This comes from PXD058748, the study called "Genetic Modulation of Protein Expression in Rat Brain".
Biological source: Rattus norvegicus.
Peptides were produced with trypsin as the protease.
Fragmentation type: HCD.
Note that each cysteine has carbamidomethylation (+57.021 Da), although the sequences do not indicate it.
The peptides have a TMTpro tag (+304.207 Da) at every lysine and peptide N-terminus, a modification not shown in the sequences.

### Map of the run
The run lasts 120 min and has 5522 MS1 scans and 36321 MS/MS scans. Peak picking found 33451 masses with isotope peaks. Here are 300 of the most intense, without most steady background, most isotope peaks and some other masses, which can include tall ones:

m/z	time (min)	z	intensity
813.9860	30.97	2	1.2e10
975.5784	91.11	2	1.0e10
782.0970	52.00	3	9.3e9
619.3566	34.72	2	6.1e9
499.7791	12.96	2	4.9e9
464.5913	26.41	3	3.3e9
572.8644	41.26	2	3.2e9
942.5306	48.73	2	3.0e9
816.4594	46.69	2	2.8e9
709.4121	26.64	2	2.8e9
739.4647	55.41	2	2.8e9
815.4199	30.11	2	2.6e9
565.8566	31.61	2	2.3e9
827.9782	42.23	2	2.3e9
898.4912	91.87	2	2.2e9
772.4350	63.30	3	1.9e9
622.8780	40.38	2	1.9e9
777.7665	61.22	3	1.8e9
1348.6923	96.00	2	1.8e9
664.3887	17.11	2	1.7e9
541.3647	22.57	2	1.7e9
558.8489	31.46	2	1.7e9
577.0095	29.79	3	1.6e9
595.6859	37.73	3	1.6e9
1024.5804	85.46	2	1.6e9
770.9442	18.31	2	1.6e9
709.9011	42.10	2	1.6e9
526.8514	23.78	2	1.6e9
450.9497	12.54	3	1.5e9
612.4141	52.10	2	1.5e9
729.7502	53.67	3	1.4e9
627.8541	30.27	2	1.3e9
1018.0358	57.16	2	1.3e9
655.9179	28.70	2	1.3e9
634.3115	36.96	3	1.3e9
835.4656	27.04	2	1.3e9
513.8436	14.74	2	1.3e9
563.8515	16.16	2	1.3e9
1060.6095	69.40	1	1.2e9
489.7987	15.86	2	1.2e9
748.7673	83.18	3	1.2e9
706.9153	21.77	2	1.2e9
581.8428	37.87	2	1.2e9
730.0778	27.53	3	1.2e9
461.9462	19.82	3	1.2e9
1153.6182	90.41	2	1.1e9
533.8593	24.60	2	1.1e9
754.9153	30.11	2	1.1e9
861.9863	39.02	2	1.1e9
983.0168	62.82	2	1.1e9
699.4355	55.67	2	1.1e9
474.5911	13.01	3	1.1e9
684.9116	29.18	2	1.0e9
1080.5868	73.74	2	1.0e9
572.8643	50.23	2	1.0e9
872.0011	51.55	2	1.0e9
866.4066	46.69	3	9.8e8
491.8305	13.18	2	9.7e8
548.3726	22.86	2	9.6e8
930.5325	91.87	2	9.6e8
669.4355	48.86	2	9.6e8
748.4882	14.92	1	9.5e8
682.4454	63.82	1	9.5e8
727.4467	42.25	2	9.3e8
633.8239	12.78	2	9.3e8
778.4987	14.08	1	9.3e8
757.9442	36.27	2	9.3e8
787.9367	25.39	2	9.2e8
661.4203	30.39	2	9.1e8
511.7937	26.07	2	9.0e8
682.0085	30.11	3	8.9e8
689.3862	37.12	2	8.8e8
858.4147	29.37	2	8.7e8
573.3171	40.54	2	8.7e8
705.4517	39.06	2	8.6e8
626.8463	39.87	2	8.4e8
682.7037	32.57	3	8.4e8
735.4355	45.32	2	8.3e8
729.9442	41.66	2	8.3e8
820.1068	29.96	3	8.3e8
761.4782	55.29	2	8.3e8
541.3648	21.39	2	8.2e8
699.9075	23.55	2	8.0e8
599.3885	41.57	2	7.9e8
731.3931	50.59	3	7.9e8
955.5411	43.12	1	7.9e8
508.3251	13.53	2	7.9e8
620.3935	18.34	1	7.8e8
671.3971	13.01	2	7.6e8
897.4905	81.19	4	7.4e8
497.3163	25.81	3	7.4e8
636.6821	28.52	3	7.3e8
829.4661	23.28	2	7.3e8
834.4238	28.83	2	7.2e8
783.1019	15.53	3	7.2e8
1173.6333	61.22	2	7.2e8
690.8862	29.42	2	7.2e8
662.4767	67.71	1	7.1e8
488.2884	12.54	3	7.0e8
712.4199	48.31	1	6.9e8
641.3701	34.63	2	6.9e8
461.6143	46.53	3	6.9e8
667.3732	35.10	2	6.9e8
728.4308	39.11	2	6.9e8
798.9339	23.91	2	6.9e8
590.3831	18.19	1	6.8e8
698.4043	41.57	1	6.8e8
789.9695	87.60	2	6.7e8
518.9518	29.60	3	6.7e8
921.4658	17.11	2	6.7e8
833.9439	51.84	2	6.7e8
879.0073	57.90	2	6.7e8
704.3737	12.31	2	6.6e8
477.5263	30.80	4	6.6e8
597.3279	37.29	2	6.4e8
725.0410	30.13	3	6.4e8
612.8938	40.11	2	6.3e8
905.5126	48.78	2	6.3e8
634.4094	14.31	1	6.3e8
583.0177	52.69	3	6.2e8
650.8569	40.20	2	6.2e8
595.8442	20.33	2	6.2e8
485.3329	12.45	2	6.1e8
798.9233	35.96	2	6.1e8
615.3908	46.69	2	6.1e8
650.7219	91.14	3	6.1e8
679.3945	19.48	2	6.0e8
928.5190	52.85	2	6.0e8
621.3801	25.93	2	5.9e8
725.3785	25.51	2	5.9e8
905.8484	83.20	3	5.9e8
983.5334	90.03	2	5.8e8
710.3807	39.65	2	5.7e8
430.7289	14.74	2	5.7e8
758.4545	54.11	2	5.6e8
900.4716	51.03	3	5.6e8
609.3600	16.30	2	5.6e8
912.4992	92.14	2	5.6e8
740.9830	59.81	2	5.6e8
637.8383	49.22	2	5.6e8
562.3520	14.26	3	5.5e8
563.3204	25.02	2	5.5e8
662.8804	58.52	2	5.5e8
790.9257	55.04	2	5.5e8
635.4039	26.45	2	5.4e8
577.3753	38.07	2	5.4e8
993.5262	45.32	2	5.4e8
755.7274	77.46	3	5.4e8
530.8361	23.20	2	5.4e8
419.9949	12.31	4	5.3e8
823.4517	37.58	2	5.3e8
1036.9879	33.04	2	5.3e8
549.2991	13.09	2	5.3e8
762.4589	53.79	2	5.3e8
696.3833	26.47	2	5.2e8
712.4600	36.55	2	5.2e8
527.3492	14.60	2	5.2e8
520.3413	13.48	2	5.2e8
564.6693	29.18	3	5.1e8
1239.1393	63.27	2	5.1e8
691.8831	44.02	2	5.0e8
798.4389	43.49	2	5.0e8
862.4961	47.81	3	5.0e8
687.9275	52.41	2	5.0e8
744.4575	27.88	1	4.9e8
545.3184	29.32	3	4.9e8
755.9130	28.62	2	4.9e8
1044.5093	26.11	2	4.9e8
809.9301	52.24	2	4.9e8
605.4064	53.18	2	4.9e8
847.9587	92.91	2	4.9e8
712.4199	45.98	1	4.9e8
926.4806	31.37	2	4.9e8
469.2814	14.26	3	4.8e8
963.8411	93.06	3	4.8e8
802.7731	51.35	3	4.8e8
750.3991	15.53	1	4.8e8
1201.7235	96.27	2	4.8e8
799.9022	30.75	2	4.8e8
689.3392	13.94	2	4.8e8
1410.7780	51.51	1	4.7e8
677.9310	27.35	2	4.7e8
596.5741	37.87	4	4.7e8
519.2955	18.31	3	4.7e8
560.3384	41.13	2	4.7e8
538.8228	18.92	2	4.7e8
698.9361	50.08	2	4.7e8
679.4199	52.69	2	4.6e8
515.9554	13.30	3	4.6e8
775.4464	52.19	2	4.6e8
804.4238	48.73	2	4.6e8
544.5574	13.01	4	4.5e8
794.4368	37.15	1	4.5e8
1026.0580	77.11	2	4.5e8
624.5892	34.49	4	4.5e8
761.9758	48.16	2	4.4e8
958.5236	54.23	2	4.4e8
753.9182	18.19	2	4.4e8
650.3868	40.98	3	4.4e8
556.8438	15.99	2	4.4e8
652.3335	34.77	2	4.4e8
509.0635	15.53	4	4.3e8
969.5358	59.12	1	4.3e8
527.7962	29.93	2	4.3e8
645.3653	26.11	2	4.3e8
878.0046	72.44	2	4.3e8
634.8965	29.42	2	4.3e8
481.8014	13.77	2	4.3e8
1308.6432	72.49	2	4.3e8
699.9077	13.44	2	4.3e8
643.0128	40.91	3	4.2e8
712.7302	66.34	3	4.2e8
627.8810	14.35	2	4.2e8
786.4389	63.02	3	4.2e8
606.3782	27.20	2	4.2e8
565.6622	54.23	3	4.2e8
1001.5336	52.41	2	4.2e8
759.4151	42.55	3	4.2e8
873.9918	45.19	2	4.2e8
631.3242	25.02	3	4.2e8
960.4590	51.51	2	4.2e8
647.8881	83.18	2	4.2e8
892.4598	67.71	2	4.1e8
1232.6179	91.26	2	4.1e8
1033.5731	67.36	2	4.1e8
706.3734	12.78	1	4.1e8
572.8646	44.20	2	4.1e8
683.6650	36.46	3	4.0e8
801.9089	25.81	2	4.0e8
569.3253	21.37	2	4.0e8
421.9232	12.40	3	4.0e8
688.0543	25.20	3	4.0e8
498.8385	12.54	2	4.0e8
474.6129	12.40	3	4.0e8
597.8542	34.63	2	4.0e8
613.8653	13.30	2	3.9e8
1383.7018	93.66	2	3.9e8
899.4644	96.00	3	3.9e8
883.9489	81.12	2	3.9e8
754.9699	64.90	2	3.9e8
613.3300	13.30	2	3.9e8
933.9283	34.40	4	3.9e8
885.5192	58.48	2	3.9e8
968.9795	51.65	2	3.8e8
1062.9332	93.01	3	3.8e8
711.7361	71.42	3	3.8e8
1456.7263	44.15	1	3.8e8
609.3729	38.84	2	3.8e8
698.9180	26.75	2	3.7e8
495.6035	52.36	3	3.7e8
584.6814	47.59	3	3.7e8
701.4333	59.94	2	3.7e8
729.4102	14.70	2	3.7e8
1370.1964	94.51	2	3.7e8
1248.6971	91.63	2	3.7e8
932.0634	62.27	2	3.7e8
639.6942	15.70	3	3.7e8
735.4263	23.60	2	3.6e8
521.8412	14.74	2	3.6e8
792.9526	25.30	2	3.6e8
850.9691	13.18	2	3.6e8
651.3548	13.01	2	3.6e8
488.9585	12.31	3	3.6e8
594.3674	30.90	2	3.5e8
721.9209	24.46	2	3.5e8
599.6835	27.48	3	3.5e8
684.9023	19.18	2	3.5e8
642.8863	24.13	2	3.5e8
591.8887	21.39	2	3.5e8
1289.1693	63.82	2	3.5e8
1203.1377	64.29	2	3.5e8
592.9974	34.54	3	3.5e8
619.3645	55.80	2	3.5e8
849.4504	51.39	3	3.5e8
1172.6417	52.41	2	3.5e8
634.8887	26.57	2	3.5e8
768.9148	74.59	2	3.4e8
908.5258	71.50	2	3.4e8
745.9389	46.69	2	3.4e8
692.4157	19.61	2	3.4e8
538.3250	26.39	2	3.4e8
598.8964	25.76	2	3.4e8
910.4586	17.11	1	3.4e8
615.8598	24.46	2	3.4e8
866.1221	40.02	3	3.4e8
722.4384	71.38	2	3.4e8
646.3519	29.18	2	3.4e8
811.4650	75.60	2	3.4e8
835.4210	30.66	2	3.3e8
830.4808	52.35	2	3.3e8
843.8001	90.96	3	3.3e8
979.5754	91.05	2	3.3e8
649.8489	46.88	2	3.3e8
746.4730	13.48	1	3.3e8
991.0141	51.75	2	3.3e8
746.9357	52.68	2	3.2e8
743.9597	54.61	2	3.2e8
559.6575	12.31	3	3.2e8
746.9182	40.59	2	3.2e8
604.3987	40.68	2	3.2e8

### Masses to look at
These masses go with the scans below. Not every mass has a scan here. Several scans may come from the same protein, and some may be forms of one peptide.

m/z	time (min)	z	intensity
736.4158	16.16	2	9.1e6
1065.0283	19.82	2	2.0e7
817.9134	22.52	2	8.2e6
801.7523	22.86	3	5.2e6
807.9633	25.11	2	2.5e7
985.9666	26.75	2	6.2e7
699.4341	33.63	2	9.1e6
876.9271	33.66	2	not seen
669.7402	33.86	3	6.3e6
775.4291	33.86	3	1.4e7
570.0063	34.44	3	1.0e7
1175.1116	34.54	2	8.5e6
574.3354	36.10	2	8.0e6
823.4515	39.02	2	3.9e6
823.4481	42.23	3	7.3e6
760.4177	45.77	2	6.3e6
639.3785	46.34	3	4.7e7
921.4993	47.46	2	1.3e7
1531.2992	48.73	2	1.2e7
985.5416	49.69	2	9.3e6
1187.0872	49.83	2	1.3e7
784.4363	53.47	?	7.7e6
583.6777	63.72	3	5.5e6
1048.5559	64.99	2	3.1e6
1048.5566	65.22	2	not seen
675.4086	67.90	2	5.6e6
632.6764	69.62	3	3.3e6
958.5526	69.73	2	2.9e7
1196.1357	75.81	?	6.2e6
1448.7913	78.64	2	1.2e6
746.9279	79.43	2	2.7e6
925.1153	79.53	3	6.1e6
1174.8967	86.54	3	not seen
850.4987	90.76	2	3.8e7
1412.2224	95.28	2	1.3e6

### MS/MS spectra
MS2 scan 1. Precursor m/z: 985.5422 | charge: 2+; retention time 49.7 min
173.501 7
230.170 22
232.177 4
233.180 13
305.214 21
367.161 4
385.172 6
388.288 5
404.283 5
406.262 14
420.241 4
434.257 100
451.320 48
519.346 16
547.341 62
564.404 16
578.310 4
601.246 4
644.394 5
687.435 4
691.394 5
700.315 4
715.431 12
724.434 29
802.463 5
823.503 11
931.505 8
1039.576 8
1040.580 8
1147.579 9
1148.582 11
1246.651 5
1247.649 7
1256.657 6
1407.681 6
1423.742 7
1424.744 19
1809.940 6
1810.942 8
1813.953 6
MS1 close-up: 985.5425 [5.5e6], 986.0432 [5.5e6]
Rank 1: ELPASESEVCIK
Match confidence: 0.99
Protein: Isoform 3 of 3',5'-cyclic-AMP phosphodiesterase 4B (Pde4b, P14646-1) (or a close relative)
Peak assignments:
- intact tag, 305.214
- int PASE, 385.172
- a1+, 406.262
- b1+, 434.257
- y1+, 451.320
- a2+, 519.346
- b2+, 547.341
- y2+, 564.404
- int PASESE, 601.246
- b3+, 644.394
- a4+, 687.435
- b4+, 715.431
- y3+, 724.434
- b5+, 802.463
- y4+, 823.503
- b6+, 931.505
- y6+, 1039.576
- y6+ isotope, 1040.580
- b8+, 1147.579
- b8+ isotope, 1148.582
- b9+, 1246.651
- b9+ isotope, 1247.649
- y10+, 1423.742

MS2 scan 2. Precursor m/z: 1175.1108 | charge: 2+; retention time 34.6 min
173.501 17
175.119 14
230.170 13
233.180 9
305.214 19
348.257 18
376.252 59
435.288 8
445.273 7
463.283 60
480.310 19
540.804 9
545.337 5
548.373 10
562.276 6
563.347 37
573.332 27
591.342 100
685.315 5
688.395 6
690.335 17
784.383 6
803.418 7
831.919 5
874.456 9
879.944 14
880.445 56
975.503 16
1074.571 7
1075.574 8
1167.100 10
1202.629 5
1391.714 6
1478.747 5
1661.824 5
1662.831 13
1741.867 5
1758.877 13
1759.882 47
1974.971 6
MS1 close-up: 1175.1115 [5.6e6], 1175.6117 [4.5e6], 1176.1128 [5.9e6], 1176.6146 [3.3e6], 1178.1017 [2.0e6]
Rank 1: ASQPPSSSTQVTAIQCNIR
Match confidence: 0.99
Protein: Peroxisomal trans-2-enoyl-CoA reductase (Pecr, Q9WVK3)
Peak assignments:
- y1+, 175.119
- intact tag, 305.214
- a1+, 348.257
- b1+, 376.252
- a2+, 435.288
- b2-H2O+, 445.273
- b2+, 463.283
- y4+, 562.276
- a3+, 563.347
- b3-H2O+, 573.332
- b3+, 591.342
- b4+, 688.395
- y5+, 690.335
- y6+, 803.418
- y7+, 874.456
- y16++, 879.944
- y8+, 975.503
- y9+, 1074.571
- y9+ isotope, 1075.574
- y10+, 1202.629
- y15+, 1661.824
- y16-NH3+, 1741.867
- y16+, 1758.877

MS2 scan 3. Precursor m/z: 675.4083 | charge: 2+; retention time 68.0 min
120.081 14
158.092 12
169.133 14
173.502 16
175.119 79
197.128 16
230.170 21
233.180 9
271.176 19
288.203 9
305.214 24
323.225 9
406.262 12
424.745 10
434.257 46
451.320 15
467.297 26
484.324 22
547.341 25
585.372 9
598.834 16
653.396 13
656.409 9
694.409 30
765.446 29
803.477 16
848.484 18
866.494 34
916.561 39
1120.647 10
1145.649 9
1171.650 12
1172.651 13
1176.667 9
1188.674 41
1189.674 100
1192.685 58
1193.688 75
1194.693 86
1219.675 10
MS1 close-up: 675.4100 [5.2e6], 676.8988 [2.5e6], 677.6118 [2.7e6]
Rank 1: ELFATPVLR
Match confidence: 0.99
Protein: High affinity immunoglobulin gamma Fc receptor I (Fcgr1a, A0A0B4J2J0)
Peak assignments:
- Imm-F, 120.081
- y1-NH3+, 158.092
- int PV-CO, 169.133
- y1+, 175.119
- int PV, 197.128
- y2-NH3+, 271.176
- y2+, 288.203
- intact tag, 305.214
- a1+, 406.262
- b1+, 434.257
- y4-NH3+, 467.297
- y4+, 484.324
- b2+, 547.341
- y5+, 585.372
- y6+, 656.409
- b3+, 694.409
- b4+, 765.446
- y7+, 803.477
- b5-H2O+, 848.484
- b5+, 866.494
- y8+, 916.561

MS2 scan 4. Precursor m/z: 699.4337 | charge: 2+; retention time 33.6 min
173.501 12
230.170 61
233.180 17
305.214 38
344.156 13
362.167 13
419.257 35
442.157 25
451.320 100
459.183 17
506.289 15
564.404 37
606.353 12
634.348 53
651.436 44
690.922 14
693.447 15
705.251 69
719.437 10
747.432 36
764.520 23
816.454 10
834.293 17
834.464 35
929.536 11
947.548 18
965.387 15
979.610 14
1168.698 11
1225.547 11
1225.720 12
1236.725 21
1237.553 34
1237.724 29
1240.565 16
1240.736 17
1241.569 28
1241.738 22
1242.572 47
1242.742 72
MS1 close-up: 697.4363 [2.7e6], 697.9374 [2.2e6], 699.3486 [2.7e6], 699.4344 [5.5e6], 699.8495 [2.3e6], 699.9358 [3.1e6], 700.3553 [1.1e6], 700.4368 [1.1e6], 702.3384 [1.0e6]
Rank 1: NSQLSLK
Match confidence: 0.99
Protein: Probable proton-coupled zinc antiporter SLC30A4 (Slc30a4, O55174) (or a close relative)
Peak assignments:
- intact tag, 305.214
- b1+, 419.257
- y1+, 451.320
- b2+, 506.289
- y2+, 564.404
- a3+, 606.353
- b3+, 634.348
- y3+, 651.436
- precursor-NH3++, 690.922
- a4+, 719.437
- b4+, 747.432
- y4+, 764.520
- b5-H2O+, 816.454
- b5+, 834.464
- b6-H2O+, 929.536
- b6+, 947.548
- y6+, 979.610

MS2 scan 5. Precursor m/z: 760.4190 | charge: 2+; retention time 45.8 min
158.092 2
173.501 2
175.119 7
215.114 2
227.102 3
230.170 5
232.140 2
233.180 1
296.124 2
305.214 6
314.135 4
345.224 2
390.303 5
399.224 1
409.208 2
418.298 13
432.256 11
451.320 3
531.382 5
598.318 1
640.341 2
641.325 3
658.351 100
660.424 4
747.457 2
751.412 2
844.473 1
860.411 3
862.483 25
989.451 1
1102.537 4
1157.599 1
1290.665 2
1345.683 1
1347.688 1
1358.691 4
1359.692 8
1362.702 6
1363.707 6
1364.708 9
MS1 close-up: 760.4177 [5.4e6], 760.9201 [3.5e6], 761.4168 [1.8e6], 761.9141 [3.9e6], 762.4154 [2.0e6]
Rank 1: LLESDPESIGR
Match confidence: 0.99
Protein: CUB and Sushi multiple domains 2 (Csmd2, A0ABK0LJ80)
Peak assignments:
- y1-NH3+, 158.092
- y1+, 175.119
- y2-NH3+, 215.114
- int PE, 227.102
- y2+, 232.140
- int PES-H2O, 296.124
- intact tag, 305.214
- int PES, 314.135
- y3+, 345.224
- a1+, 390.303
- b1+, 418.298
- y4+, 432.256
- b2+, 531.382
- y6-H2O+, 640.341
- y6-NH3+, 641.325
- y6+, 658.351
- b3+, 660.424
- b4+, 747.457
- precursor-H2O++, 751.412
- b5-H2O+, 844.473
- y8+, 860.411
- b5+, 862.483
- y9+, 989.451
- y10+, 1102.537
- b8-H2O+, 1157.599

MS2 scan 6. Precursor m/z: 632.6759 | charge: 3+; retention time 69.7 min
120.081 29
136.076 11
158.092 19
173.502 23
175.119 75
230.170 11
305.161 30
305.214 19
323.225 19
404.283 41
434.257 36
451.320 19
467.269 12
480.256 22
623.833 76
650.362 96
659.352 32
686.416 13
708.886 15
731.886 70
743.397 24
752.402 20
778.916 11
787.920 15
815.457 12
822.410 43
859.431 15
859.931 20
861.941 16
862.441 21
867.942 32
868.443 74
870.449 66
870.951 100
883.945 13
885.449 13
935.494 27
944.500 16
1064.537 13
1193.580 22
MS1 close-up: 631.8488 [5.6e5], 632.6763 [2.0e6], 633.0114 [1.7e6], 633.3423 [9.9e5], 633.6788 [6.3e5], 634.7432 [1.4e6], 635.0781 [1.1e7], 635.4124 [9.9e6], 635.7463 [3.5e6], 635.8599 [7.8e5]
Rank 1: ELREELGDAVSAFR
Match confidence: 0.99
Protein: U8 snoRNA-decapping enzyme (Nudt16, G3V7P6)
Peak assignments:
- Imm-F, 120.081
- y1-NH3+, 158.092
- y1+, 175.119
- y2-NH3+, 305.161
- intact tag, 305.214
- b1+, 434.257
- y4+, 480.256
- b8++, 623.833
- y6+, 650.362
- b9++, 659.352
- b3-NH3+, 686.416
- b10++, 708.886
- y13++, 731.886
- b11-H2O++, 743.397
- b11++, 752.402
- b12-H2O++, 778.916
- b12++, 787.920
- b4-NH3+, 815.457
- y8+, 822.410
- y9+, 935.494
- b5-NH3+, 944.500
- y10+, 1064.537
- y11+, 1193.580

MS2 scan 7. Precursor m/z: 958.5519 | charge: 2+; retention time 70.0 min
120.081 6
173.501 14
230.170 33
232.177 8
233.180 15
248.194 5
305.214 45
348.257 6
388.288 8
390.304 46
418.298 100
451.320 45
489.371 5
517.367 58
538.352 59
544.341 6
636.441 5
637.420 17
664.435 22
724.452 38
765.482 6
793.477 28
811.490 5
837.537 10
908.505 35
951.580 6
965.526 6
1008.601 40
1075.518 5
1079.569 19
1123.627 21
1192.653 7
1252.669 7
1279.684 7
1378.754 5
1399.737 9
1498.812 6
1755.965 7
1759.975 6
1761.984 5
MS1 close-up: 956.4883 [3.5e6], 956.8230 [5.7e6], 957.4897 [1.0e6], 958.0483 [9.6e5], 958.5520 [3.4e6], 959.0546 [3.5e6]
Rank 1: IVFEDGNISVSK
Match confidence: 0.99
Protein: Dihydropyrimidinase-related protein 1 (Crmp1, Q62950)
Peak assignments:
- Imm-F, 120.081
- intact tag, 305.214
- a1+, 390.304
- b1+, 418.298
- y1+, 451.320
- a2+, 489.371
- b2+, 517.367
- y2+, 538.352
- a3+, 636.441
- y3+, 637.420
- b3+, 664.435
- y4+, 724.452
- a4+, 765.482
- b4+, 793.477
- y5+, 837.537
- b5+, 908.505
- y6+, 951.580
- b6+, 965.526
- y7+, 1008.601
- b7+, 1079.569
- y8+, 1123.627
- b8+, 1192.653
- y9+, 1252.669
- b9+, 1279.684
- b10+, 1378.754
- y10+, 1399.737
- y11+, 1498.812

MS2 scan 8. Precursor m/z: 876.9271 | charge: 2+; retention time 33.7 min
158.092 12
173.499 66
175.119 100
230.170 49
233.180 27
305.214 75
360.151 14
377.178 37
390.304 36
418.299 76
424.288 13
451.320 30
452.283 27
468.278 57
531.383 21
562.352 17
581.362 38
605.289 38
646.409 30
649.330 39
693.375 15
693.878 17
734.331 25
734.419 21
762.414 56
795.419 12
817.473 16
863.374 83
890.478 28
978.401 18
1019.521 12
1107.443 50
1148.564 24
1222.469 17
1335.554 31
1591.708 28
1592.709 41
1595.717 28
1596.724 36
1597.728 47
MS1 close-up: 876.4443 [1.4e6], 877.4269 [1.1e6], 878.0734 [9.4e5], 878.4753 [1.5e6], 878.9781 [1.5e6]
Rank 1: IIDEDEEVESDR
Match confidence: 0.99
Protein: Coiled-coil domain-containing protein 117 (Ccdc117, Q5M9G5)
Peak assignments:
- y1-NH3+, 158.092
- y1+, 175.119
- intact tag, 305.214
- y3-NH3+, 360.151
- y3+, 377.178
- a1+, 390.304
- b1+, 418.299
- b2+, 531.383
- y5+, 605.289
- b3+, 646.409
- y6+, 734.331
- y7+, 863.374
- b5+, 890.478
- y8+, 978.401
- b6+, 1019.521
- y9+, 1107.443
- b7+, 1148.564
- y10+, 1222.469
- y11+, 1335.554

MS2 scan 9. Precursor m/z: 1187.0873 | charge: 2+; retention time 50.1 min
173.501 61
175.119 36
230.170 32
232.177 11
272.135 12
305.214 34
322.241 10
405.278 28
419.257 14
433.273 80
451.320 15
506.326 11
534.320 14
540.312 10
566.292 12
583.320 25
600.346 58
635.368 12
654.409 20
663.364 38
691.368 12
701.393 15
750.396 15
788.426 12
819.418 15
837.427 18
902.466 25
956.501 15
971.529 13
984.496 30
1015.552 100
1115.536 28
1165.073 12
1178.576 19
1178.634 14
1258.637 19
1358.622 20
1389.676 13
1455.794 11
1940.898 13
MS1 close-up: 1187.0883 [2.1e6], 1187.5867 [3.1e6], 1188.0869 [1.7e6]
Rank 1: QTESSFMAGDINSTPTLNR
Match confidence: 0.99
Protein: Adhesion G protein-coupled receptor L1 (Adgrl1, O88917)
Peak assignments:
- y1+, 175.119
- y2-NH3+, 272.135
- intact tag, 305.214
- a1+, 405.278
- b1+, 433.273
- a2+, 506.326
- b2+, 534.320
- y5-NH3+, 583.320
- y5+, 600.346
- a3+, 635.368
- b3+, 663.364
- y6+, 701.393
- b4+, 750.396
- y7+, 788.426
- b5-H2O+, 819.418
- b5+, 837.427
- y8+, 902.466
- a6+, 956.501
- b6+, 984.496
- y9+, 1015.552
- b7+, 1115.536
- precursor-NH3++, 1178.576
- y12+, 1258.637
- b10+, 1358.622
- y13+, 1389.676
- y18+, 1940.898

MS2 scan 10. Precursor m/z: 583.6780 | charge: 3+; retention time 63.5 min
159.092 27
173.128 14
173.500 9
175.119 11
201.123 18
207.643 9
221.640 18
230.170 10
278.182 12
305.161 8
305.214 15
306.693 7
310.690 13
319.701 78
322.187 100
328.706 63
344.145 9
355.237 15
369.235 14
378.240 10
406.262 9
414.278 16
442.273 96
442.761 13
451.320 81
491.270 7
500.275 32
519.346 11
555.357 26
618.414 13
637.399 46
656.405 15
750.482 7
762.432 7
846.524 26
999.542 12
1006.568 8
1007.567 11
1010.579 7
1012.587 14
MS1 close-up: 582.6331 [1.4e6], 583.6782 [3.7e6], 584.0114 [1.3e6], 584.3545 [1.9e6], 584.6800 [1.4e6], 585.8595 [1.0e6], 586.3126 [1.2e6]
Rank 1: HITVEDLWK
Match confidence: 0.99
Protein: Stromal interaction molecule 2 (Stim2, A0A8I6A6S4)
Peak assignments:
- Imm-W, 159.092
- int TV-CO, 173.128
- int TV, 201.123
- b1++, 221.640
- b2++, 278.182
- intact tag, 305.214
- y2-NH3++, 310.690
- b3-H2O++, 319.701
- b3++, 328.706
- int VED, 344.145
- b4-H2O++, 369.235
- b4++, 378.240
- a1+, 414.278
- b1+, 442.273
- b5++, 442.761
- y1+, 451.320
- b6-H2O++, 491.270
- b6++, 500.275
- b2+, 555.357
- y2+, 637.399
- b3+, 656.405
- y3+, 750.482
- b6+, 999.542

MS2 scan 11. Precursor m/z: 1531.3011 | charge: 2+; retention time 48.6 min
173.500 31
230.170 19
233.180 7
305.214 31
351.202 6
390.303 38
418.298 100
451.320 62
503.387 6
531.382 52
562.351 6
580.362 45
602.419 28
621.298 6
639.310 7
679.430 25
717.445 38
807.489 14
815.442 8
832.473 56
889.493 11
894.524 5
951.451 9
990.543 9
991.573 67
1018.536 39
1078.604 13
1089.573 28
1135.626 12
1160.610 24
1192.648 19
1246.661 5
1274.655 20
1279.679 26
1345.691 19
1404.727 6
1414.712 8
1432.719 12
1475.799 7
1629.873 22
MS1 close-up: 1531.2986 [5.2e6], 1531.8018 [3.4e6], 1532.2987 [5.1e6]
Rank 1: IIADDGEAANASPGPVSGGSPSQVEK
Match confidence: 0.99
Protein: A-kinase anchor protein SPHKAP (Sphkap, P0C6C0)
Peak assignments:
- intact tag, 305.214
- int PGPV, 351.202
- a1+, 390.303
- b1+, 418.298
- y1+, 451.320
- a2+, 503.387
- b2+, 531.382
- y2-H2O+, 562.351
- y2+, 580.362
- b3+, 602.419
- y3+, 679.430
- b4+, 717.445
- y4+, 807.489
- y14++, 815.442
- b5+, 832.473
- b6+, 889.493
- y5+, 894.524
- a7+, 990.543
- y6+, 991.573
- b7+, 1018.536
- y7+, 1078.604
- b8+, 1089.573
- y8+, 1135.626
- b9+, 1160.610
- y9+, 1192.648
- a10+, 1246.661
- b10+, 1274.655
- y10+, 1279.679
- b11+, 1345.691
- a12+, 1404.727
- b12-H2O+, 1414.712
- b12+, 1432.719
- y12+, 1475.799
- y14+, 1629.873

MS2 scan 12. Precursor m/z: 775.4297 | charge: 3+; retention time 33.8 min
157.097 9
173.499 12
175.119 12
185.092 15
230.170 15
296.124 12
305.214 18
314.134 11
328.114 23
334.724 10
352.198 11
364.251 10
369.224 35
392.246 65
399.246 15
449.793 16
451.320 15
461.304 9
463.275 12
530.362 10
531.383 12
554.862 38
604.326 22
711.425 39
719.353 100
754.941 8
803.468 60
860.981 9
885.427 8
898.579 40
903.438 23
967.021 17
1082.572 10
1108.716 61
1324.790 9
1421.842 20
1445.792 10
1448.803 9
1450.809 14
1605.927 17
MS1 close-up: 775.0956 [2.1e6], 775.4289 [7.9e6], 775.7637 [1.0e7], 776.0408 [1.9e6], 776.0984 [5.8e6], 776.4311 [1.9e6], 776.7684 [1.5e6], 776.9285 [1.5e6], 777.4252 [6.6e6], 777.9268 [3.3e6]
Rank 1: SPDDPSPSEPLPKPPR
Match confidence: 0.99
Protein: Ankyrin repeat domain-containing protein 34A (Ankrd34a, Q5BJT1)
Peak assignments:
- int PS-CO, 157.097
- y1+, 175.119
- int PS, 185.092
- int PSE-H2O, 296.124
- intact tag, 305.214
- int PSE, 314.134
- int PDD, 328.114
- y3-NH3+, 352.198
- a1+, 364.251
- y3+, 369.224
- b1+, 392.246
- y5++, 449.793
- a2+, 461.304
- int PK, 530.362
- y7++, 554.862
- b3+, 604.326
- y10++, 711.425
- b4+, 719.353
- y11++, 754.941
- y12++, 803.468
- y13++, 860.981
- b6-H2O+, 885.427
- y5+, 898.579
- b6+, 903.438
- y15++, 967.021
- y7+, 1108.716
- y9+, 1324.790
- y10+, 1421.842
- y12+, 1605.927

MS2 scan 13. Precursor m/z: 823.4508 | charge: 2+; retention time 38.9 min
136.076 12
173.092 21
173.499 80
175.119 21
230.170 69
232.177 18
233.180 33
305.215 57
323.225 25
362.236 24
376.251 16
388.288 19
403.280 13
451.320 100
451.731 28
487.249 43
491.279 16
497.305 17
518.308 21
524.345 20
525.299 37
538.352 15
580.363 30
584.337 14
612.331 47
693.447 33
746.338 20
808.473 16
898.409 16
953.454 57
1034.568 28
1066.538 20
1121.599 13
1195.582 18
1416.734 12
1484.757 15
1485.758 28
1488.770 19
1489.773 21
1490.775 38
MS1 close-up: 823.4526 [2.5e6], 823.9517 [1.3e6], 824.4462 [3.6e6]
Rank 1: GYSPEDLEK
Match confidence: 0.99
Protein: Gem-associated protein 6 (Gemin6, A6H9R3)
Peak assignments:
- Imm-Y, 136.076
- intact tag, 305.215
- b1+, 362.236
- y1+, 451.320
- a2+, 497.305
- b2+, 525.299
- y2+, 580.363
- a3+, 584.337
- b3+, 612.331
- y3+, 693.447
- y4+, 808.473
- b6+, 953.454
- y6+, 1034.568
- b7+, 1066.538
- y7+, 1121.599
- b8+, 1195.582

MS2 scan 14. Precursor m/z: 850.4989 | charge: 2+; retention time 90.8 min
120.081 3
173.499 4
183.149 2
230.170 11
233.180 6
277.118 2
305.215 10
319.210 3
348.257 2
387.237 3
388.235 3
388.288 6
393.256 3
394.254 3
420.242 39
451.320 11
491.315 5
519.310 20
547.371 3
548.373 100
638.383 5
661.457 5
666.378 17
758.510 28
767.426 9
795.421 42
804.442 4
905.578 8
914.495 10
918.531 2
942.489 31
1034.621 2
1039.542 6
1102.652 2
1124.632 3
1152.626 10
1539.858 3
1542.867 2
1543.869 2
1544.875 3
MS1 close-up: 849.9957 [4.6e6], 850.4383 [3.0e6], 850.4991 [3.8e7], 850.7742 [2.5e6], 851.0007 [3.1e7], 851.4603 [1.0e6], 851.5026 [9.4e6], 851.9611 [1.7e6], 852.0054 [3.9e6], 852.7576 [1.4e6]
Rank 1: DVFEFPLPK
Match confidence: 0.99
Protein: Ankyrin repeat domain-containing protein 34A (Ankrd34a, Q5BJT1)
Peak assignments:
- Imm-F, 120.081
- int FE, 277.118
- intact tag, 305.215
- b1+, 420.242
- y1+, 451.320
- a2+, 491.315
- b2+, 519.310
- y2+, 548.373
- a3+, 638.383
- y3+, 661.457
- b3+, 666.378
- y4+, 758.510
- a4+, 767.426
- b4+, 795.421
- y5+, 905.578
- a5+, 914.495
- b5+, 942.489
- y6+, 1034.621
- b6+, 1039.542
- a7+, 1124.632
- b7+, 1152.626

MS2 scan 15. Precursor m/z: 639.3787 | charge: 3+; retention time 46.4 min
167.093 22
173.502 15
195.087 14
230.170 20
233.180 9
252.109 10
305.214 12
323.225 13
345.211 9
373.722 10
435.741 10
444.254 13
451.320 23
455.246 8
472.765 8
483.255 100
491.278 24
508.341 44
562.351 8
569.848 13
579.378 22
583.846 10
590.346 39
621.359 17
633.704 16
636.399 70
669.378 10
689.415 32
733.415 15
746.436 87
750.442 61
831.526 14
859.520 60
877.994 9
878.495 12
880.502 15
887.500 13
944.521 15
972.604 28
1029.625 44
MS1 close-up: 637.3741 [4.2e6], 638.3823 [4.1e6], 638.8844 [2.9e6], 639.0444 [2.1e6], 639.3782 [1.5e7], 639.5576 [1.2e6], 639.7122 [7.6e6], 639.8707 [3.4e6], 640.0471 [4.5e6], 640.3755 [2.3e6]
Rank 1: GEVVGLLGHNGAGK
Match confidence: 0.99
Protein: ATP-binding cassette, subfamily A (ABC1), member 8a (Abca8a, D3ZCF8)
Peak assignments:
- int GH-CO, 167.093
- int GH, 195.087
- int HN, 252.109
- intact tag, 305.214
- y6-NH3++, 435.741
- y6++, 444.254
- y1+, 451.320
- y7++, 472.765
- b2+, 491.278
- y2+, 508.341
- a3+, 562.351
- y3+, 579.378
- b9++, 583.846
- b3+, 590.346
- precursor-NH3+++, 633.704
- y4+, 636.399
- b11++, 669.378
- b4+, 689.415
- b5+, 746.436
- y5+, 750.442
- a6+, 831.526
- b6+, 859.520
- y6+, 887.500
- y7+, 944.521
- b7+, 972.604
- b8+, 1029.625

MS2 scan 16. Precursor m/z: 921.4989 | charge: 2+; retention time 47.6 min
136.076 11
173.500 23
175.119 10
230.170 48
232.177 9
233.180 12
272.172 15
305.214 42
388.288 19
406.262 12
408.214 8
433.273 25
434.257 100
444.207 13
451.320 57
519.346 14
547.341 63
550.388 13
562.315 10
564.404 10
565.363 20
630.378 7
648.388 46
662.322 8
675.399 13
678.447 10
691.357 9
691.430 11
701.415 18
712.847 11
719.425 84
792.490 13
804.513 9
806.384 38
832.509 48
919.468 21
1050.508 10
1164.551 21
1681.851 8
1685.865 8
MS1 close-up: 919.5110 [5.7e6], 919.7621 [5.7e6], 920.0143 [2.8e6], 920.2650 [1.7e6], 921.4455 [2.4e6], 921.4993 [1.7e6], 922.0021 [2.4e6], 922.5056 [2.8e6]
Rank 1: QEEDLMNINK
Match confidence: 0.99
Protein: Serpin family F member 2 (Serpinf2, A0A8I6AQI7)
Peak assignments:
- intact tag, 305.214
- b1+, 433.273
- y1+, 451.320
- b2+, 562.315
- y2+, 565.363
- y3+, 678.447
- b3+, 691.357
- y4+, 792.490
- b4+, 806.384
- b5+, 919.468
- b6+, 1050.508
- b7+, 1164.551

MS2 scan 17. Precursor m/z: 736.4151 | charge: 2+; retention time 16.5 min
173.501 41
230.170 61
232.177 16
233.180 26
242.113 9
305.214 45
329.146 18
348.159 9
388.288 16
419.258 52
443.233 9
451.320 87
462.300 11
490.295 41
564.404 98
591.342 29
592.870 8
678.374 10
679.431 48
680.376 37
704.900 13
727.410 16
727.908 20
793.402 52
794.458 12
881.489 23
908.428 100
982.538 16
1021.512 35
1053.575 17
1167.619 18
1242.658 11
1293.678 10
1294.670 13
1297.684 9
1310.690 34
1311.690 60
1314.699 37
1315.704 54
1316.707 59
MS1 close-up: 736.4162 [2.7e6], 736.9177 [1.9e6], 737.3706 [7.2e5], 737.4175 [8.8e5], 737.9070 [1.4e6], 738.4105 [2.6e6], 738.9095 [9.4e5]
Rank 1: NATSDDIK
Match confidence: 0.99
Protein: DnaJ homolog subfamily C member 5 (Dnajc5, P60905)
Peak assignments:
- intact tag, 305.214
- b1+, 419.258
- y1+, 451.320
- a2+, 462.300
- b2+, 490.295
- y2+, 564.404
- b3+, 591.342
- b4+, 678.374
- y3+, 679.431
- precursor-H2O++, 727.410
- precursor-NH3++, 727.908
- b5+, 793.402
- y4+, 794.458
- y5+, 881.489
- b6+, 908.428
- y6+, 982.538
- b7+, 1021.512
- y7+, 1053.575

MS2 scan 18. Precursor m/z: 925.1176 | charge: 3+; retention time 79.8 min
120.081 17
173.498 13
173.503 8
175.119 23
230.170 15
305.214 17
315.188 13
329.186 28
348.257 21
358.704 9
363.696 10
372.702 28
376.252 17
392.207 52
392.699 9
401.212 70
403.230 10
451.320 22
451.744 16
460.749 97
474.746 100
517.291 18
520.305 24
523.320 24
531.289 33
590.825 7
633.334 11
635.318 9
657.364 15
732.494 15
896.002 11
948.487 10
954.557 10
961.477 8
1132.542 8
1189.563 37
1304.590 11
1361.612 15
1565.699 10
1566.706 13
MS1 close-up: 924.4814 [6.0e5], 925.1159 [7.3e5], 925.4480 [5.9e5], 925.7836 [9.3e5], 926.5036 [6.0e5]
Rank 1: TNHSGFLFGFGDGGGGPTQTMLDR
Match confidence: 0.99
Protein: Alpha-mannosidase 2C1 (Man2c1, P21139)
Peak assignments:
- Imm-F, 120.081
- y1+, 175.119
- intact tag, 305.214
- b3++, 329.186
- b4-H2O++, 363.696
- b4++, 372.702
- b5-H2O++, 392.207
- b5-NH3++, 392.699
- b5++, 401.212
- y3+, 403.230
- b6++, 474.746
- b2+, 520.305
- b7++, 531.289
- b9++, 633.334
- y5+, 635.318
- b3+, 657.364
- b6+, 948.487
- y8+, 961.477
- y11+, 1132.542
- y12+, 1189.563
- y13+, 1304.590
- y14+, 1361.612
- y16+, 1565.699
- y16+ isotope, 1566.706

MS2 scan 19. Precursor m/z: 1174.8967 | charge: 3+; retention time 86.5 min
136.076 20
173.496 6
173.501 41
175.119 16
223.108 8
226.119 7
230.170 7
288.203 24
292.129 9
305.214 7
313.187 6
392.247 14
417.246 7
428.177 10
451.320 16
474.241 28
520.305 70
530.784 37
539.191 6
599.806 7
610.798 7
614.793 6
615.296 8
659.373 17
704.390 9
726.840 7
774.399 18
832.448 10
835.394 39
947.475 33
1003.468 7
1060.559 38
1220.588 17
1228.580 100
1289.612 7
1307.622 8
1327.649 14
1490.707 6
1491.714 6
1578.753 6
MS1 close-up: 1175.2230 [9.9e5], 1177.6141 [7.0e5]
Rank 1: SQPSQDLCSYQALYSYVPQNDDELELR
Match confidence: 0.99
Protein: Sorbin and SH3 domain containing 1 (Sorbs1, A0ABK0LDC1)
Peak assignments:
- Imm-Y, 136.076
- y1+, 175.119
- int QP, 226.119
- y2+, 288.203
- int YQ, 292.129
- intact tag, 305.214
- int QAL, 313.187
- b1+, 392.247
- y3+, 417.246
- int PSQD, 428.177
- b2+, 520.305
- int CSYQ, 539.191
- y10++, 614.793
- y10++ isotope, 615.296
- y5+, 659.373
- b4+, 704.390
- y6+, 774.399
- b5+, 832.448
- b6+, 947.475
- y8+, 1003.468
- b7+, 1060.559
- b8+, 1220.588
- y10+, 1228.580
- b9-H2O+, 1289.612
- b9+, 1307.622
- y11+, 1327.649
- y12+, 1490.707
- y12+ isotope, 1491.714

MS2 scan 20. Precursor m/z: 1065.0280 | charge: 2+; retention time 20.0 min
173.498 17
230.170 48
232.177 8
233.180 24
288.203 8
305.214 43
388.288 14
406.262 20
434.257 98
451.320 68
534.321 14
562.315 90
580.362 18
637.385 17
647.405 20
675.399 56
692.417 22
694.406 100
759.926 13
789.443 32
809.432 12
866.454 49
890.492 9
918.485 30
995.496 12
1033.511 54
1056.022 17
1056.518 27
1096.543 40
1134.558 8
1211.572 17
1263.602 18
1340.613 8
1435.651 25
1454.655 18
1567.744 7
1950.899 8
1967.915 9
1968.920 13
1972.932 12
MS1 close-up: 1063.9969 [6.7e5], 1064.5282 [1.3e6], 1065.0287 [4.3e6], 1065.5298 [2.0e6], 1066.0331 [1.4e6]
Rank 1: EQINEDTEGDGGEK
Match confidence: 0.99
Protein: High mobility group nucleosome-binding domain-containing protein 5 (Hmgn5, B4F777)
Peak assignments:
- intact tag, 305.214
- a1+, 406.262
- b1+, 434.257
- y1+, 451.320
- a2+, 534.321
- b2+, 562.315
- y2+, 580.362
- y3+, 637.385
- a3+, 647.405
- b3+, 675.399
- y4+, 694.406
- b4+, 789.443
- y5+, 809.432
- y6+, 866.454
- a5+, 890.492
- b5+, 918.485
- y7+, 995.496
- b6+, 1033.511
- precursor-H2O++, 1056.022
- precursor-NH3++, 1056.518
- y8+, 1096.543
- b7+, 1134.558
- y9+, 1211.572
- b8+, 1263.602
- y10+, 1340.613
- b10+, 1435.651
- y11+, 1454.655
- y12+, 1567.744

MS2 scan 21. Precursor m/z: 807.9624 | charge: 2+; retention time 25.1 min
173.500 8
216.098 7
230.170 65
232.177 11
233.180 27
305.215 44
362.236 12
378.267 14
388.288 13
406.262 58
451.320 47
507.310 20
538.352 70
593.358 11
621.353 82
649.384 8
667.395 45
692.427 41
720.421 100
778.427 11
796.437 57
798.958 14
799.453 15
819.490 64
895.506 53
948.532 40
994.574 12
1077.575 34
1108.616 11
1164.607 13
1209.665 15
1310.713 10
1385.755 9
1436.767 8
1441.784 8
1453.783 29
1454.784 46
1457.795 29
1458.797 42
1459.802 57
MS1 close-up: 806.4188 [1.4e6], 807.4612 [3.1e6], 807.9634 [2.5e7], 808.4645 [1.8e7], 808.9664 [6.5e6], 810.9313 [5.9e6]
Rank 1: TTNVVEESK
Match confidence: 0.99
Protein: High mobility group nucleosome-binding domain-containing protein 5 (Hmgn5, B4F777)
Peak assignments:
- int TN, 216.098
- intact tag, 305.215
- a1+, 378.267
- b1+, 406.262
- y1+, 451.320
- b2+, 507.310
- y2+, 538.352
- a3+, 593.358
- b3+, 621.353
- y3-H2O+, 649.384
- y3+, 667.395
- a4+, 692.427
- b4+, 720.421
- y4-H2O+, 778.427
- y4+, 796.437
- precursor-H2O++, 798.958
- precursor-NH3++, 799.453
- b5+, 819.490
- y5+, 895.506
- b6+, 948.532
- y6+, 994.574
- b7+, 1077.575
- y7+, 1108.616
- b8+, 1164.607
- y8+, 1209.665

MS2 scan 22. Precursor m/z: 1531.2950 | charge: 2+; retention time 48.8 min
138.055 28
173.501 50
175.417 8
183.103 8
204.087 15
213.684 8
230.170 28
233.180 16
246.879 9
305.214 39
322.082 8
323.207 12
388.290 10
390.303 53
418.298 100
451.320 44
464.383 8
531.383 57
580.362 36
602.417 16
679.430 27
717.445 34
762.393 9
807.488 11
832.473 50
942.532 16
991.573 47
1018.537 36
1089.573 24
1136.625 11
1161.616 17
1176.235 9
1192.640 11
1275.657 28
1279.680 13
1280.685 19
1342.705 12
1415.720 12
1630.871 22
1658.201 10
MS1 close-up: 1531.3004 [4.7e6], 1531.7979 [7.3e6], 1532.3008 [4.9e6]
The same precursor as scan 11 and at about the same time. The peaks in common include scan 11's b8+, y1+, y2+, y3+, y4+, y6+, y9+ and y10+.
Rank 1: IIADDGEAANASPGPVSGGSPSQVEK
Match confidence: 0.99
Protein: A-kinase anchor protein SPHKAP (Sphkap, P0C6C0)
Peak assignments:
- intact tag, 305.214
- a1+, 390.303
- b1+, 418.298
- y1+, 451.320
- b2+, 531.383
- y2+, 580.362
- b3+, 602.417
- y3+, 679.430
- b4+, 717.445
- y4+, 807.488
- b5+, 832.473
- y6+, 991.573
- b7+, 1018.537
- b8+, 1089.573
- y9+, 1192.640
- y10+, 1279.680
- y10+ isotope, 1280.685

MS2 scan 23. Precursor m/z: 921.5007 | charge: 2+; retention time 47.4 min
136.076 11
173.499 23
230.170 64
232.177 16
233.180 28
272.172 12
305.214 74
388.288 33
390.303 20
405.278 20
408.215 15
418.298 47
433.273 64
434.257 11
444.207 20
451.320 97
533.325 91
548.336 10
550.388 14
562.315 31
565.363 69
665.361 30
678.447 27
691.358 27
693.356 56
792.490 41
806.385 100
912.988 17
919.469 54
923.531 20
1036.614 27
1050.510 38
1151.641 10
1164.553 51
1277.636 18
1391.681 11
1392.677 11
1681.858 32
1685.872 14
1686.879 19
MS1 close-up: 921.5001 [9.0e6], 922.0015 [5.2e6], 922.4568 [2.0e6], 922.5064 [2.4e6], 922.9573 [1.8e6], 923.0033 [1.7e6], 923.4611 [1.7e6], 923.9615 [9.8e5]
Same precursor as scan 16 and at about the same time. Recurring here: that scan's b4+, b5+, b6+, b7+, y1+, y2+, y3+ and y4+.
Rank 1: QEEDLMNINK
Match confidence: 0.99
Protein: Serpin family F member 2 (Serpinf2, A0A8I6AQI7)
Peak assignments:
- intact tag, 305.214
- a1+, 405.278
- b1+, 433.273
- y1+, 451.320
- y2-NH3+, 548.336
- b2+, 562.315
- y2+, 565.363
- y3+, 678.447
- b3+, 691.358
- y4+, 792.490
- b4+, 806.385
- precursor-NH3++, 912.988
- b5+, 919.469
- y5+, 923.531
- y6+, 1036.614
- b6+, 1050.510
- y7+, 1151.641
- b7+, 1164.553
- b8+, 1277.636
- b9+, 1391.681
- b9+ isotope, 1392.677

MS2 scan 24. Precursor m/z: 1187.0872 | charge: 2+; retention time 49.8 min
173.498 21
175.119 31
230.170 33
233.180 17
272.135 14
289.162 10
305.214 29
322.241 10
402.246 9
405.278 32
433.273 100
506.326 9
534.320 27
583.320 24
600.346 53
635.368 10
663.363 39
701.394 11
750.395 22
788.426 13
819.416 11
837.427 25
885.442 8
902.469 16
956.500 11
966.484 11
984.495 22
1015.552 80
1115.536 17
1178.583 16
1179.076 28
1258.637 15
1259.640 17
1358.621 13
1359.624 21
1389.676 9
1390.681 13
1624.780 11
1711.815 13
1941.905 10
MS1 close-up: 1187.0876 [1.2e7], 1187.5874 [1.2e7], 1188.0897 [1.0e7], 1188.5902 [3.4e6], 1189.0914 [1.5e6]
Same precursor as scan 9 and at about the same time. Shared peaks include that scan's y1+, y5+, y6+, y7+, y8+, y9+, y12+ and y13+.
Rank 1: QTESSFMAGDINSTPTLNR
Match confidence: 0.99
Protein: Adhesion G protein-coupled receptor L1 (Adgrl1, O88917)
Peak assignments:
- y1+, 175.119
- y2-NH3+, 272.135
- y2+, 289.162
- intact tag, 305.214
- y3+, 402.246
- a1+, 405.278
- b1+, 433.273
- a2+, 506.326
- b2+, 534.320
- y5-NH3+, 583.320
- y5+, 600.346
- a3+, 635.368
- b3+, 663.363
- y6+, 701.394
- b4+, 750.395
- y7+, 788.426
- b5-H2O+, 819.416
- b5+, 837.427
- y8-NH3+, 885.442
- y8+, 902.469
- a6+, 956.500
- b6-H2O+, 966.484
- b6+, 984.495
- y9+, 1015.552
- b7+, 1115.536
- precursor-NH3++, 1178.583
- precursor-NH3++ isotope, 1179.076
- y12+, 1258.637
- y12+ isotope, 1259.640
- b10+, 1358.621
- b10+ isotope, 1359.624
- y13+, 1389.676
- y13+ isotope, 1390.681

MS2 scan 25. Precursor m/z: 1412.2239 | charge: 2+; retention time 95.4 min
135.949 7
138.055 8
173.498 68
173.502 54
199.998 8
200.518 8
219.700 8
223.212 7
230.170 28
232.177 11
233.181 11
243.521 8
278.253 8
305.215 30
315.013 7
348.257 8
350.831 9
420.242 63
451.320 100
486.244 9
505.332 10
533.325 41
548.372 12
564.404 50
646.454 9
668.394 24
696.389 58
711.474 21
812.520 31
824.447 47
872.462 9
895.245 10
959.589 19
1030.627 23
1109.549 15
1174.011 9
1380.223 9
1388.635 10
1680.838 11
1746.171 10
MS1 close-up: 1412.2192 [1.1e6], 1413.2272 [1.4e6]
Rank 1: DLYQM[+15.9949]SDSQLYEAFTFLK
Match confidence: 0.99
Protein: Dihydropyrimidinase-related protein 1 (Crmp1, Q62950)
Peak assignments:
- intact tag, 305.215
- b1+, 420.242
- y1+, 451.320
- a2+, 505.332
- b2+, 533.325
- y2+, 564.404
- a3+, 668.394
- b3+, 696.389
- y3+, 711.474
- y4+, 812.520
- b4+, 824.447
- y5+, 959.589
- y6+, 1030.627
- b7-CH4SO+, 1109.549
- precursor-CH4SO++, 1380.223
- b9+, 1388.635

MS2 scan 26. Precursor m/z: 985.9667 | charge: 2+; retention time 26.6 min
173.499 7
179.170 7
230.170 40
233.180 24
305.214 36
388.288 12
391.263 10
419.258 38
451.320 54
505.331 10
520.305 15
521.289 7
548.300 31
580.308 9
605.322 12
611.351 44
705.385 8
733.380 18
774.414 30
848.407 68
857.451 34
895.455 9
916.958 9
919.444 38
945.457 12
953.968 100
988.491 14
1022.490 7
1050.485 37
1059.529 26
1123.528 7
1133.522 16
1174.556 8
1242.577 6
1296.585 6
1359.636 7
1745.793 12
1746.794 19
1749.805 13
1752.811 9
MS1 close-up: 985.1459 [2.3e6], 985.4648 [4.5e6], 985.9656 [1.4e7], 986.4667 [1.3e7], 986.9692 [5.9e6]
Rank 1: NEGQDAMM[+15.9949]YCK
Match confidence: 0.95
Protein: Neuroplastin (Nptn, P97546)
Peak assignments:
- intact tag, 305.214
- a1+, 391.263
- b1+, 419.258
- y1+, 451.320
- a2+, 520.305
- b2+, 548.300
- b3+, 605.322
- y2+, 611.351
- a4+, 705.385
- b4+, 733.380
- y3+, 774.414
- b5+, 848.407
- y4-CH4SO+, 857.451
- b6+, 919.444
- precursor-CH4SO++, 953.968
- y5-CH4SO+, 988.491
- a7+, 1022.490
- b7+, 1050.485
- y6-CH4SO+, 1059.529
- y6+, 1123.528
- b8-CH4SO+, 1133.522
- y7-CH4SO+, 1174.556
- b9-CH4SO+, 1296.585
- y9-CH4SO+, 1359.636

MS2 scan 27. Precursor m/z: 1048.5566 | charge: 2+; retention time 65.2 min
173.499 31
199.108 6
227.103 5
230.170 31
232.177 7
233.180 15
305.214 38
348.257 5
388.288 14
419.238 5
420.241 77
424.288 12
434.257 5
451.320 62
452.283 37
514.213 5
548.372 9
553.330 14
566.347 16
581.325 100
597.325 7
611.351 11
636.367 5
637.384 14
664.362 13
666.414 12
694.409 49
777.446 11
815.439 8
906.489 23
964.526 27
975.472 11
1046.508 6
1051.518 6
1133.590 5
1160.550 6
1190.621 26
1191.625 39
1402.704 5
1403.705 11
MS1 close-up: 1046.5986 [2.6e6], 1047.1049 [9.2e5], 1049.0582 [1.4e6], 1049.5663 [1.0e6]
Rank 1: FEIPDPEPTEADK
Match confidence: 0.99
Protein: SOS Ras/Rho guanine nucleotide exchange factor 2 (Sos2, A0ABK0M1M3)
Peak assignments:
- int PT, 199.108
- int PE, 227.103
- intact tag, 305.214
- a1+, 424.288
- y1+, 451.320
- b1+, 452.283
- int PTEAD, 514.213
- a2+, 553.330
- y2+, 566.347
- b2+, 581.325
- y3+, 637.384
- a3+, 666.414
- b3+, 694.409
- b5+, 906.489
- y6+, 964.526
- y8+, 1190.621
- y8+ isotope, 1191.625
- y10+, 1402.704

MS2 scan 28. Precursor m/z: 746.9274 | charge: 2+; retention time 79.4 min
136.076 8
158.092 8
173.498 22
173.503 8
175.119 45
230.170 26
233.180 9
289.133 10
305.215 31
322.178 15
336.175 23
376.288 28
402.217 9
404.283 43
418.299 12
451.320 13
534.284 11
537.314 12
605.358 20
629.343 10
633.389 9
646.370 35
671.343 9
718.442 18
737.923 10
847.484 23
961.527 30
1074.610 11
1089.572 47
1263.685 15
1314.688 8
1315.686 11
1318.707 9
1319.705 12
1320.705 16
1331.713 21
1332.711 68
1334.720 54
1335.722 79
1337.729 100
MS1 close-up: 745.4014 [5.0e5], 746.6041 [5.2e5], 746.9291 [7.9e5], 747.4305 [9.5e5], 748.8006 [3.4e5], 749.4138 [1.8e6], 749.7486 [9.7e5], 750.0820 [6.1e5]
Rank 1: VGGSIENLLMR
Match confidence: 0.99
Protein: Sorbin and SH3 domain containing 1 (Sorbs1, A0ABK0LDC1)
Peak assignments:
- y1-NH3+, 158.092
- y1+, 175.119
- y2-NH3+, 289.133
- intact tag, 305.215
- a1+, 376.288
- y3-NH3+, 402.217
- b1+, 404.283
- b4+, 605.358
- y5-NH3+, 629.343
- y5+, 646.370
- b5+, 718.442
- precursor-H2O++, 737.923
- b6+, 847.484
- b7+, 961.527
- b8+, 1074.610
- y10+, 1089.572

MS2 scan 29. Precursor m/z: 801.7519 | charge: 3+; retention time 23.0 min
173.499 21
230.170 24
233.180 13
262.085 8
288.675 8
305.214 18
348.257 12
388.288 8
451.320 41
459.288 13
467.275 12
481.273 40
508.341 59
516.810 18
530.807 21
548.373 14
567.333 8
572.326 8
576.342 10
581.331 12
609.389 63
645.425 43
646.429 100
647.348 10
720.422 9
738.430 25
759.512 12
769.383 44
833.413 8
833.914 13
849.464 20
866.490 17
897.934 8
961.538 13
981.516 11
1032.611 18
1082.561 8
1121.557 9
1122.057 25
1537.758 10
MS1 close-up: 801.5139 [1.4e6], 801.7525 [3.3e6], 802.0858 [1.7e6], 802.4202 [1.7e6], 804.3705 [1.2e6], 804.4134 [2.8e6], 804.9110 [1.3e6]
Rank 1: RDGSLQVTCTDQETGK
Match confidence: 0.99
Protein: Heat shock 70 kDa protein 14 (Hspa14, Q6AYB4)
Peak assignments:
- int TC, 262.085
- b2++, 288.675
- intact tag, 305.214
- y1+, 451.320
- b6++, 481.273
- y2+, 508.341
- b7++, 530.807
- b8-H2O++, 572.326
- b2+, 576.342
- b8++, 581.331
- y3+, 609.389
- y4-H2O+, 720.422
- y4+, 738.430
- b11++, 769.383
- b12++, 833.413
- y12-NH3++, 833.914
- y5-NH3+, 849.464
- y5+, 866.490
- b13++, 897.934
- b6+, 961.538
- y6+, 981.516
- y7+, 1082.561
- b11+, 1537.758

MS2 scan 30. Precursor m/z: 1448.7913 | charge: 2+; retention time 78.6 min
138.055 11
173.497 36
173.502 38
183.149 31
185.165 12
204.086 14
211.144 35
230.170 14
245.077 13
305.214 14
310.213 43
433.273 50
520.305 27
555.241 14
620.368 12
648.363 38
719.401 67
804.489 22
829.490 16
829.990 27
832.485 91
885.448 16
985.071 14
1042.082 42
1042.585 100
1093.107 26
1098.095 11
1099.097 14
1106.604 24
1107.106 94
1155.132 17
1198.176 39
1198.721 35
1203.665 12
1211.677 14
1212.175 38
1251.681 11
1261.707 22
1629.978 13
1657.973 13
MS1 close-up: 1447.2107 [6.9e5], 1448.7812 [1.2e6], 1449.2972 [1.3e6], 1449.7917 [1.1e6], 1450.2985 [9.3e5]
Rank 1: QSQALPLRPPPPAPVNDEPIVIED
Match confidence: 0.90
Protein: Metastasis-associated protein MTA1 (Mta1, Q62599)
Peak assignments:
- y2-H2O+, 245.077
- intact tag, 305.214
- int PIV, 310.213
- b1+, 433.273
- b2+, 520.305
- int PVNDE, 555.241
- a3+, 620.368
- b3+, 648.363
- b4+, 719.401
- a5+, 804.489
- b13++, 829.490
- b13++ isotope, 829.990
- b5+, 832.485
- b17++, 1042.082
- b17++ isotope, 1042.585
- b18-NH3++, 1098.095
- b18++, 1106.604
- b19++, 1155.132
- b8+, 1198.721
- b20++, 1211.677
- b20++ isotope, 1212.175
- a13+, 1629.978
- b13+, 1657.973

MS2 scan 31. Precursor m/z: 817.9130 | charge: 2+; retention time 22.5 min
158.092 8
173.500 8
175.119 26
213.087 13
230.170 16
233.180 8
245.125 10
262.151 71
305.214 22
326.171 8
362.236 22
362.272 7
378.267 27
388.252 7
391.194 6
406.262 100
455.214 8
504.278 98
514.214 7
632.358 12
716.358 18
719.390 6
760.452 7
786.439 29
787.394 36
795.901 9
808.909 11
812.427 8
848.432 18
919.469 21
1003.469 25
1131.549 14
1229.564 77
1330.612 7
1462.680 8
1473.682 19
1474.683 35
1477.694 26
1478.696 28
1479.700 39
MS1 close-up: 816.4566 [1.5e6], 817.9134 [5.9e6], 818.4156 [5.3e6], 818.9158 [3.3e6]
Rank 1: TPESEAPDIESR
Match confidence: 0.99
Protein: Protein phosphatase 1 regulatory subunit 21 (Ppp1r21, F1LYZ8)
Peak assignments:
- y1-NH3+, 158.092
- y1+, 175.119
- int PD, 213.087
- y2-NH3+, 245.125
- y2+, 262.151
- intact tag, 305.214
- int PDI, 326.171
- a1+, 378.267
- y3+, 391.194
- b1+, 406.262
- int PDIE, 455.214
- y4+, 504.278
- int PESEA, 514.214
- b3+, 632.358
- y6+, 716.358
- b4+, 719.390
- y7+, 787.394
- precursor-H2O++, 808.909
- b5+, 848.432
- b6+, 919.469
- y9+, 1003.469
- b8+, 1131.549
- y11+, 1229.564

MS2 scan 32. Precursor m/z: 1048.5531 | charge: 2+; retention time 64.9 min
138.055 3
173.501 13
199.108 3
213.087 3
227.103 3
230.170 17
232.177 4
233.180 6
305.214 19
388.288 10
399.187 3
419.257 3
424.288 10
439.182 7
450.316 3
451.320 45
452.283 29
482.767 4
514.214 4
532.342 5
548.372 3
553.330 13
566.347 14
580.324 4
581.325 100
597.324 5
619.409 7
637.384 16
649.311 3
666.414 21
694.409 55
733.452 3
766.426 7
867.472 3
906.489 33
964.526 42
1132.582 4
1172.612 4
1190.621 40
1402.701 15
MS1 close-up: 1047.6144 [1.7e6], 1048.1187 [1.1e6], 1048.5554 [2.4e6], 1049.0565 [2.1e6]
Same precursor as scan 27 and at about the same time. Recurring here: that scan's b3+, b5+, y1+, y2+, y3+, y6+, y8+ and y10+.
Rank 1: FEIPDPEPTEADK
Match confidence: 0.99
Protein: SOS Ras/Rho guanine nucleotide exchange factor 2 (Sos2, A0ABK0M1M3)
Peak assignments:
- int PT, 199.108
- int PD, 213.087
- int PE, 227.103
- intact tag, 305.214
- int PTEA, 399.187
- a1+, 424.288
- int PDPE, 439.182
- y1+, 451.320
- b1+, 452.283
- y6++, 482.767
- int PTEAD, 514.214
- a2+, 553.330
- y2+, 566.347
- b2+, 581.325
- y3+, 637.384
- a3+, 666.414
- b3+, 694.409
- y4+, 766.426
- y5+, 867.472
- b5+, 906.489
- y6+, 964.526
- b7+, 1132.582
- y8-H2O+, 1172.612
- y8+, 1190.621
- y10+, 1402.701

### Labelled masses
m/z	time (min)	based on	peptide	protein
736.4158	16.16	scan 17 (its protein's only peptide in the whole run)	NATSDDIK	Dnajc5 (rests on one peptide)
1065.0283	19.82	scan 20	EQINEDTEGDGGEK	Hmgn5
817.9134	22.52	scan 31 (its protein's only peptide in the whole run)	TPESEAPDIESR	Ppp1r21 (rests on one peptide)
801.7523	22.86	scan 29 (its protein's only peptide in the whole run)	RDGSLQVTCTDQETGK	Hspa14 (rests on one peptide)
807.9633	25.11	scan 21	TTNVVEESK	Hmgn5
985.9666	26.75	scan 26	NEGQDAMM[+15.9949]YCK	Nptn
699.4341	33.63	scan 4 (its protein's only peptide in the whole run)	NSQLSLK	Slc30a4 (or a close relative) (rests on one peptide)
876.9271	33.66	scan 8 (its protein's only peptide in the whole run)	IIDEDEEVESDR	Ccdc117 (rests on one peptide)
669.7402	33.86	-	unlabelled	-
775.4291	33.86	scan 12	SPDDPSPSEPLPKPPR	Ankrd34a
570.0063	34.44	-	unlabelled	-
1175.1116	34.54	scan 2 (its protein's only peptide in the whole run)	ASQPPSSSTQVTAIQCNIR	Pecr (rests on one peptide)
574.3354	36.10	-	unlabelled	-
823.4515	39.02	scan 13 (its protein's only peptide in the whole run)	GYSPEDLEK	Gemin6 (rests on one peptide)
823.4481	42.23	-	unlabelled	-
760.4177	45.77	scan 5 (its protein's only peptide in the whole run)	LLESDPESIGR	Csmd2 (rests on one peptide)
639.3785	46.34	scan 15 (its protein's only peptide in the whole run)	GEVVGLLGHNGAGK	Abca8a (rests on one peptide)
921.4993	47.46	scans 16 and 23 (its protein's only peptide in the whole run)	QEEDLMNINK	Serpinf2 (rests on one peptide)
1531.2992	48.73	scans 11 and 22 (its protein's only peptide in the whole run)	IIADDGEAANASPGPVSGGSPSQVEK	Sphkap (rests on one peptide)
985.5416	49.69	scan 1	ELPASESEVCIK	Pde4b (or a close relative)
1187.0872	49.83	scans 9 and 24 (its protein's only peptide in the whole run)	QTESSFMAGDINSTPTLNR	Adgrl1 (rests on one peptide)
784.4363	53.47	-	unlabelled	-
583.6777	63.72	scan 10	HITVEDLWK	Stim2
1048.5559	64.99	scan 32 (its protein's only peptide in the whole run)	FEIPDPEPTEADK	Sos2 (rests on one peptide)
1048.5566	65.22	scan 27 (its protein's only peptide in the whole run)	FEIPDPEPTEADK	Sos2 (rests on one peptide)
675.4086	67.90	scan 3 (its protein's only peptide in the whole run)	ELFATPVLR	Fcgr1a (rests on one peptide)
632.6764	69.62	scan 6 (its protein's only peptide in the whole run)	ELREELGDAVSAFR	Nudt16 (rests on one peptide)
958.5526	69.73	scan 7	IVFEDGNISVSK	Crmp1
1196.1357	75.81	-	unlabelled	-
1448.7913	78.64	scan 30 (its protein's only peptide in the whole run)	QSQALPLRPPPPAPVNDEPIVIED	Mta1 (rests on one peptide)
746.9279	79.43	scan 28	VGGSIENLLMR	Sorbs1
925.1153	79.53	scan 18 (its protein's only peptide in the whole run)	TNHSGFLFGFGDGGGGPTQTMLDR	Man2c1 (rests on one peptide)
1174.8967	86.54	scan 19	SQPSQDLCSYQALYSYVPQNDDELELR	Sorbs1
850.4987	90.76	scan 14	DVFEFPLPK	Ankrd34a
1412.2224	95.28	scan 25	DLYQM[+15.9949]SDSQLYEAFTFLK	Crmp1

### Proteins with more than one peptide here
- Scans 7 and 25: 2 peptides of Dihydropyrimidinase-related protein 1 (Crmp1, Q62950). These scans cover residues 172-189 and 452-463 of its 572 residues.
- Scans 12 and 14: 2 peptides of Ankyrin repeat domain-containing protein 34A (Ankrd34a, Q5BJT1). These scans cover residues 211-235 of its 495 residues.
- Scans 19 and 28: 2 peptides of Sorbin and SH3 domain containing 1 (Sorbs1, A0ABK0LDC1). These scans cover residues 635-645 and 1558-1584 of its 1623 residues.
- Scans 20 and 21: 2 peptides of High mobility group nucleosome-binding domain-containing protein 5 (Hmgn5, B4F777). These scans cover residues 45-53 and 99-112 of its 429 residues.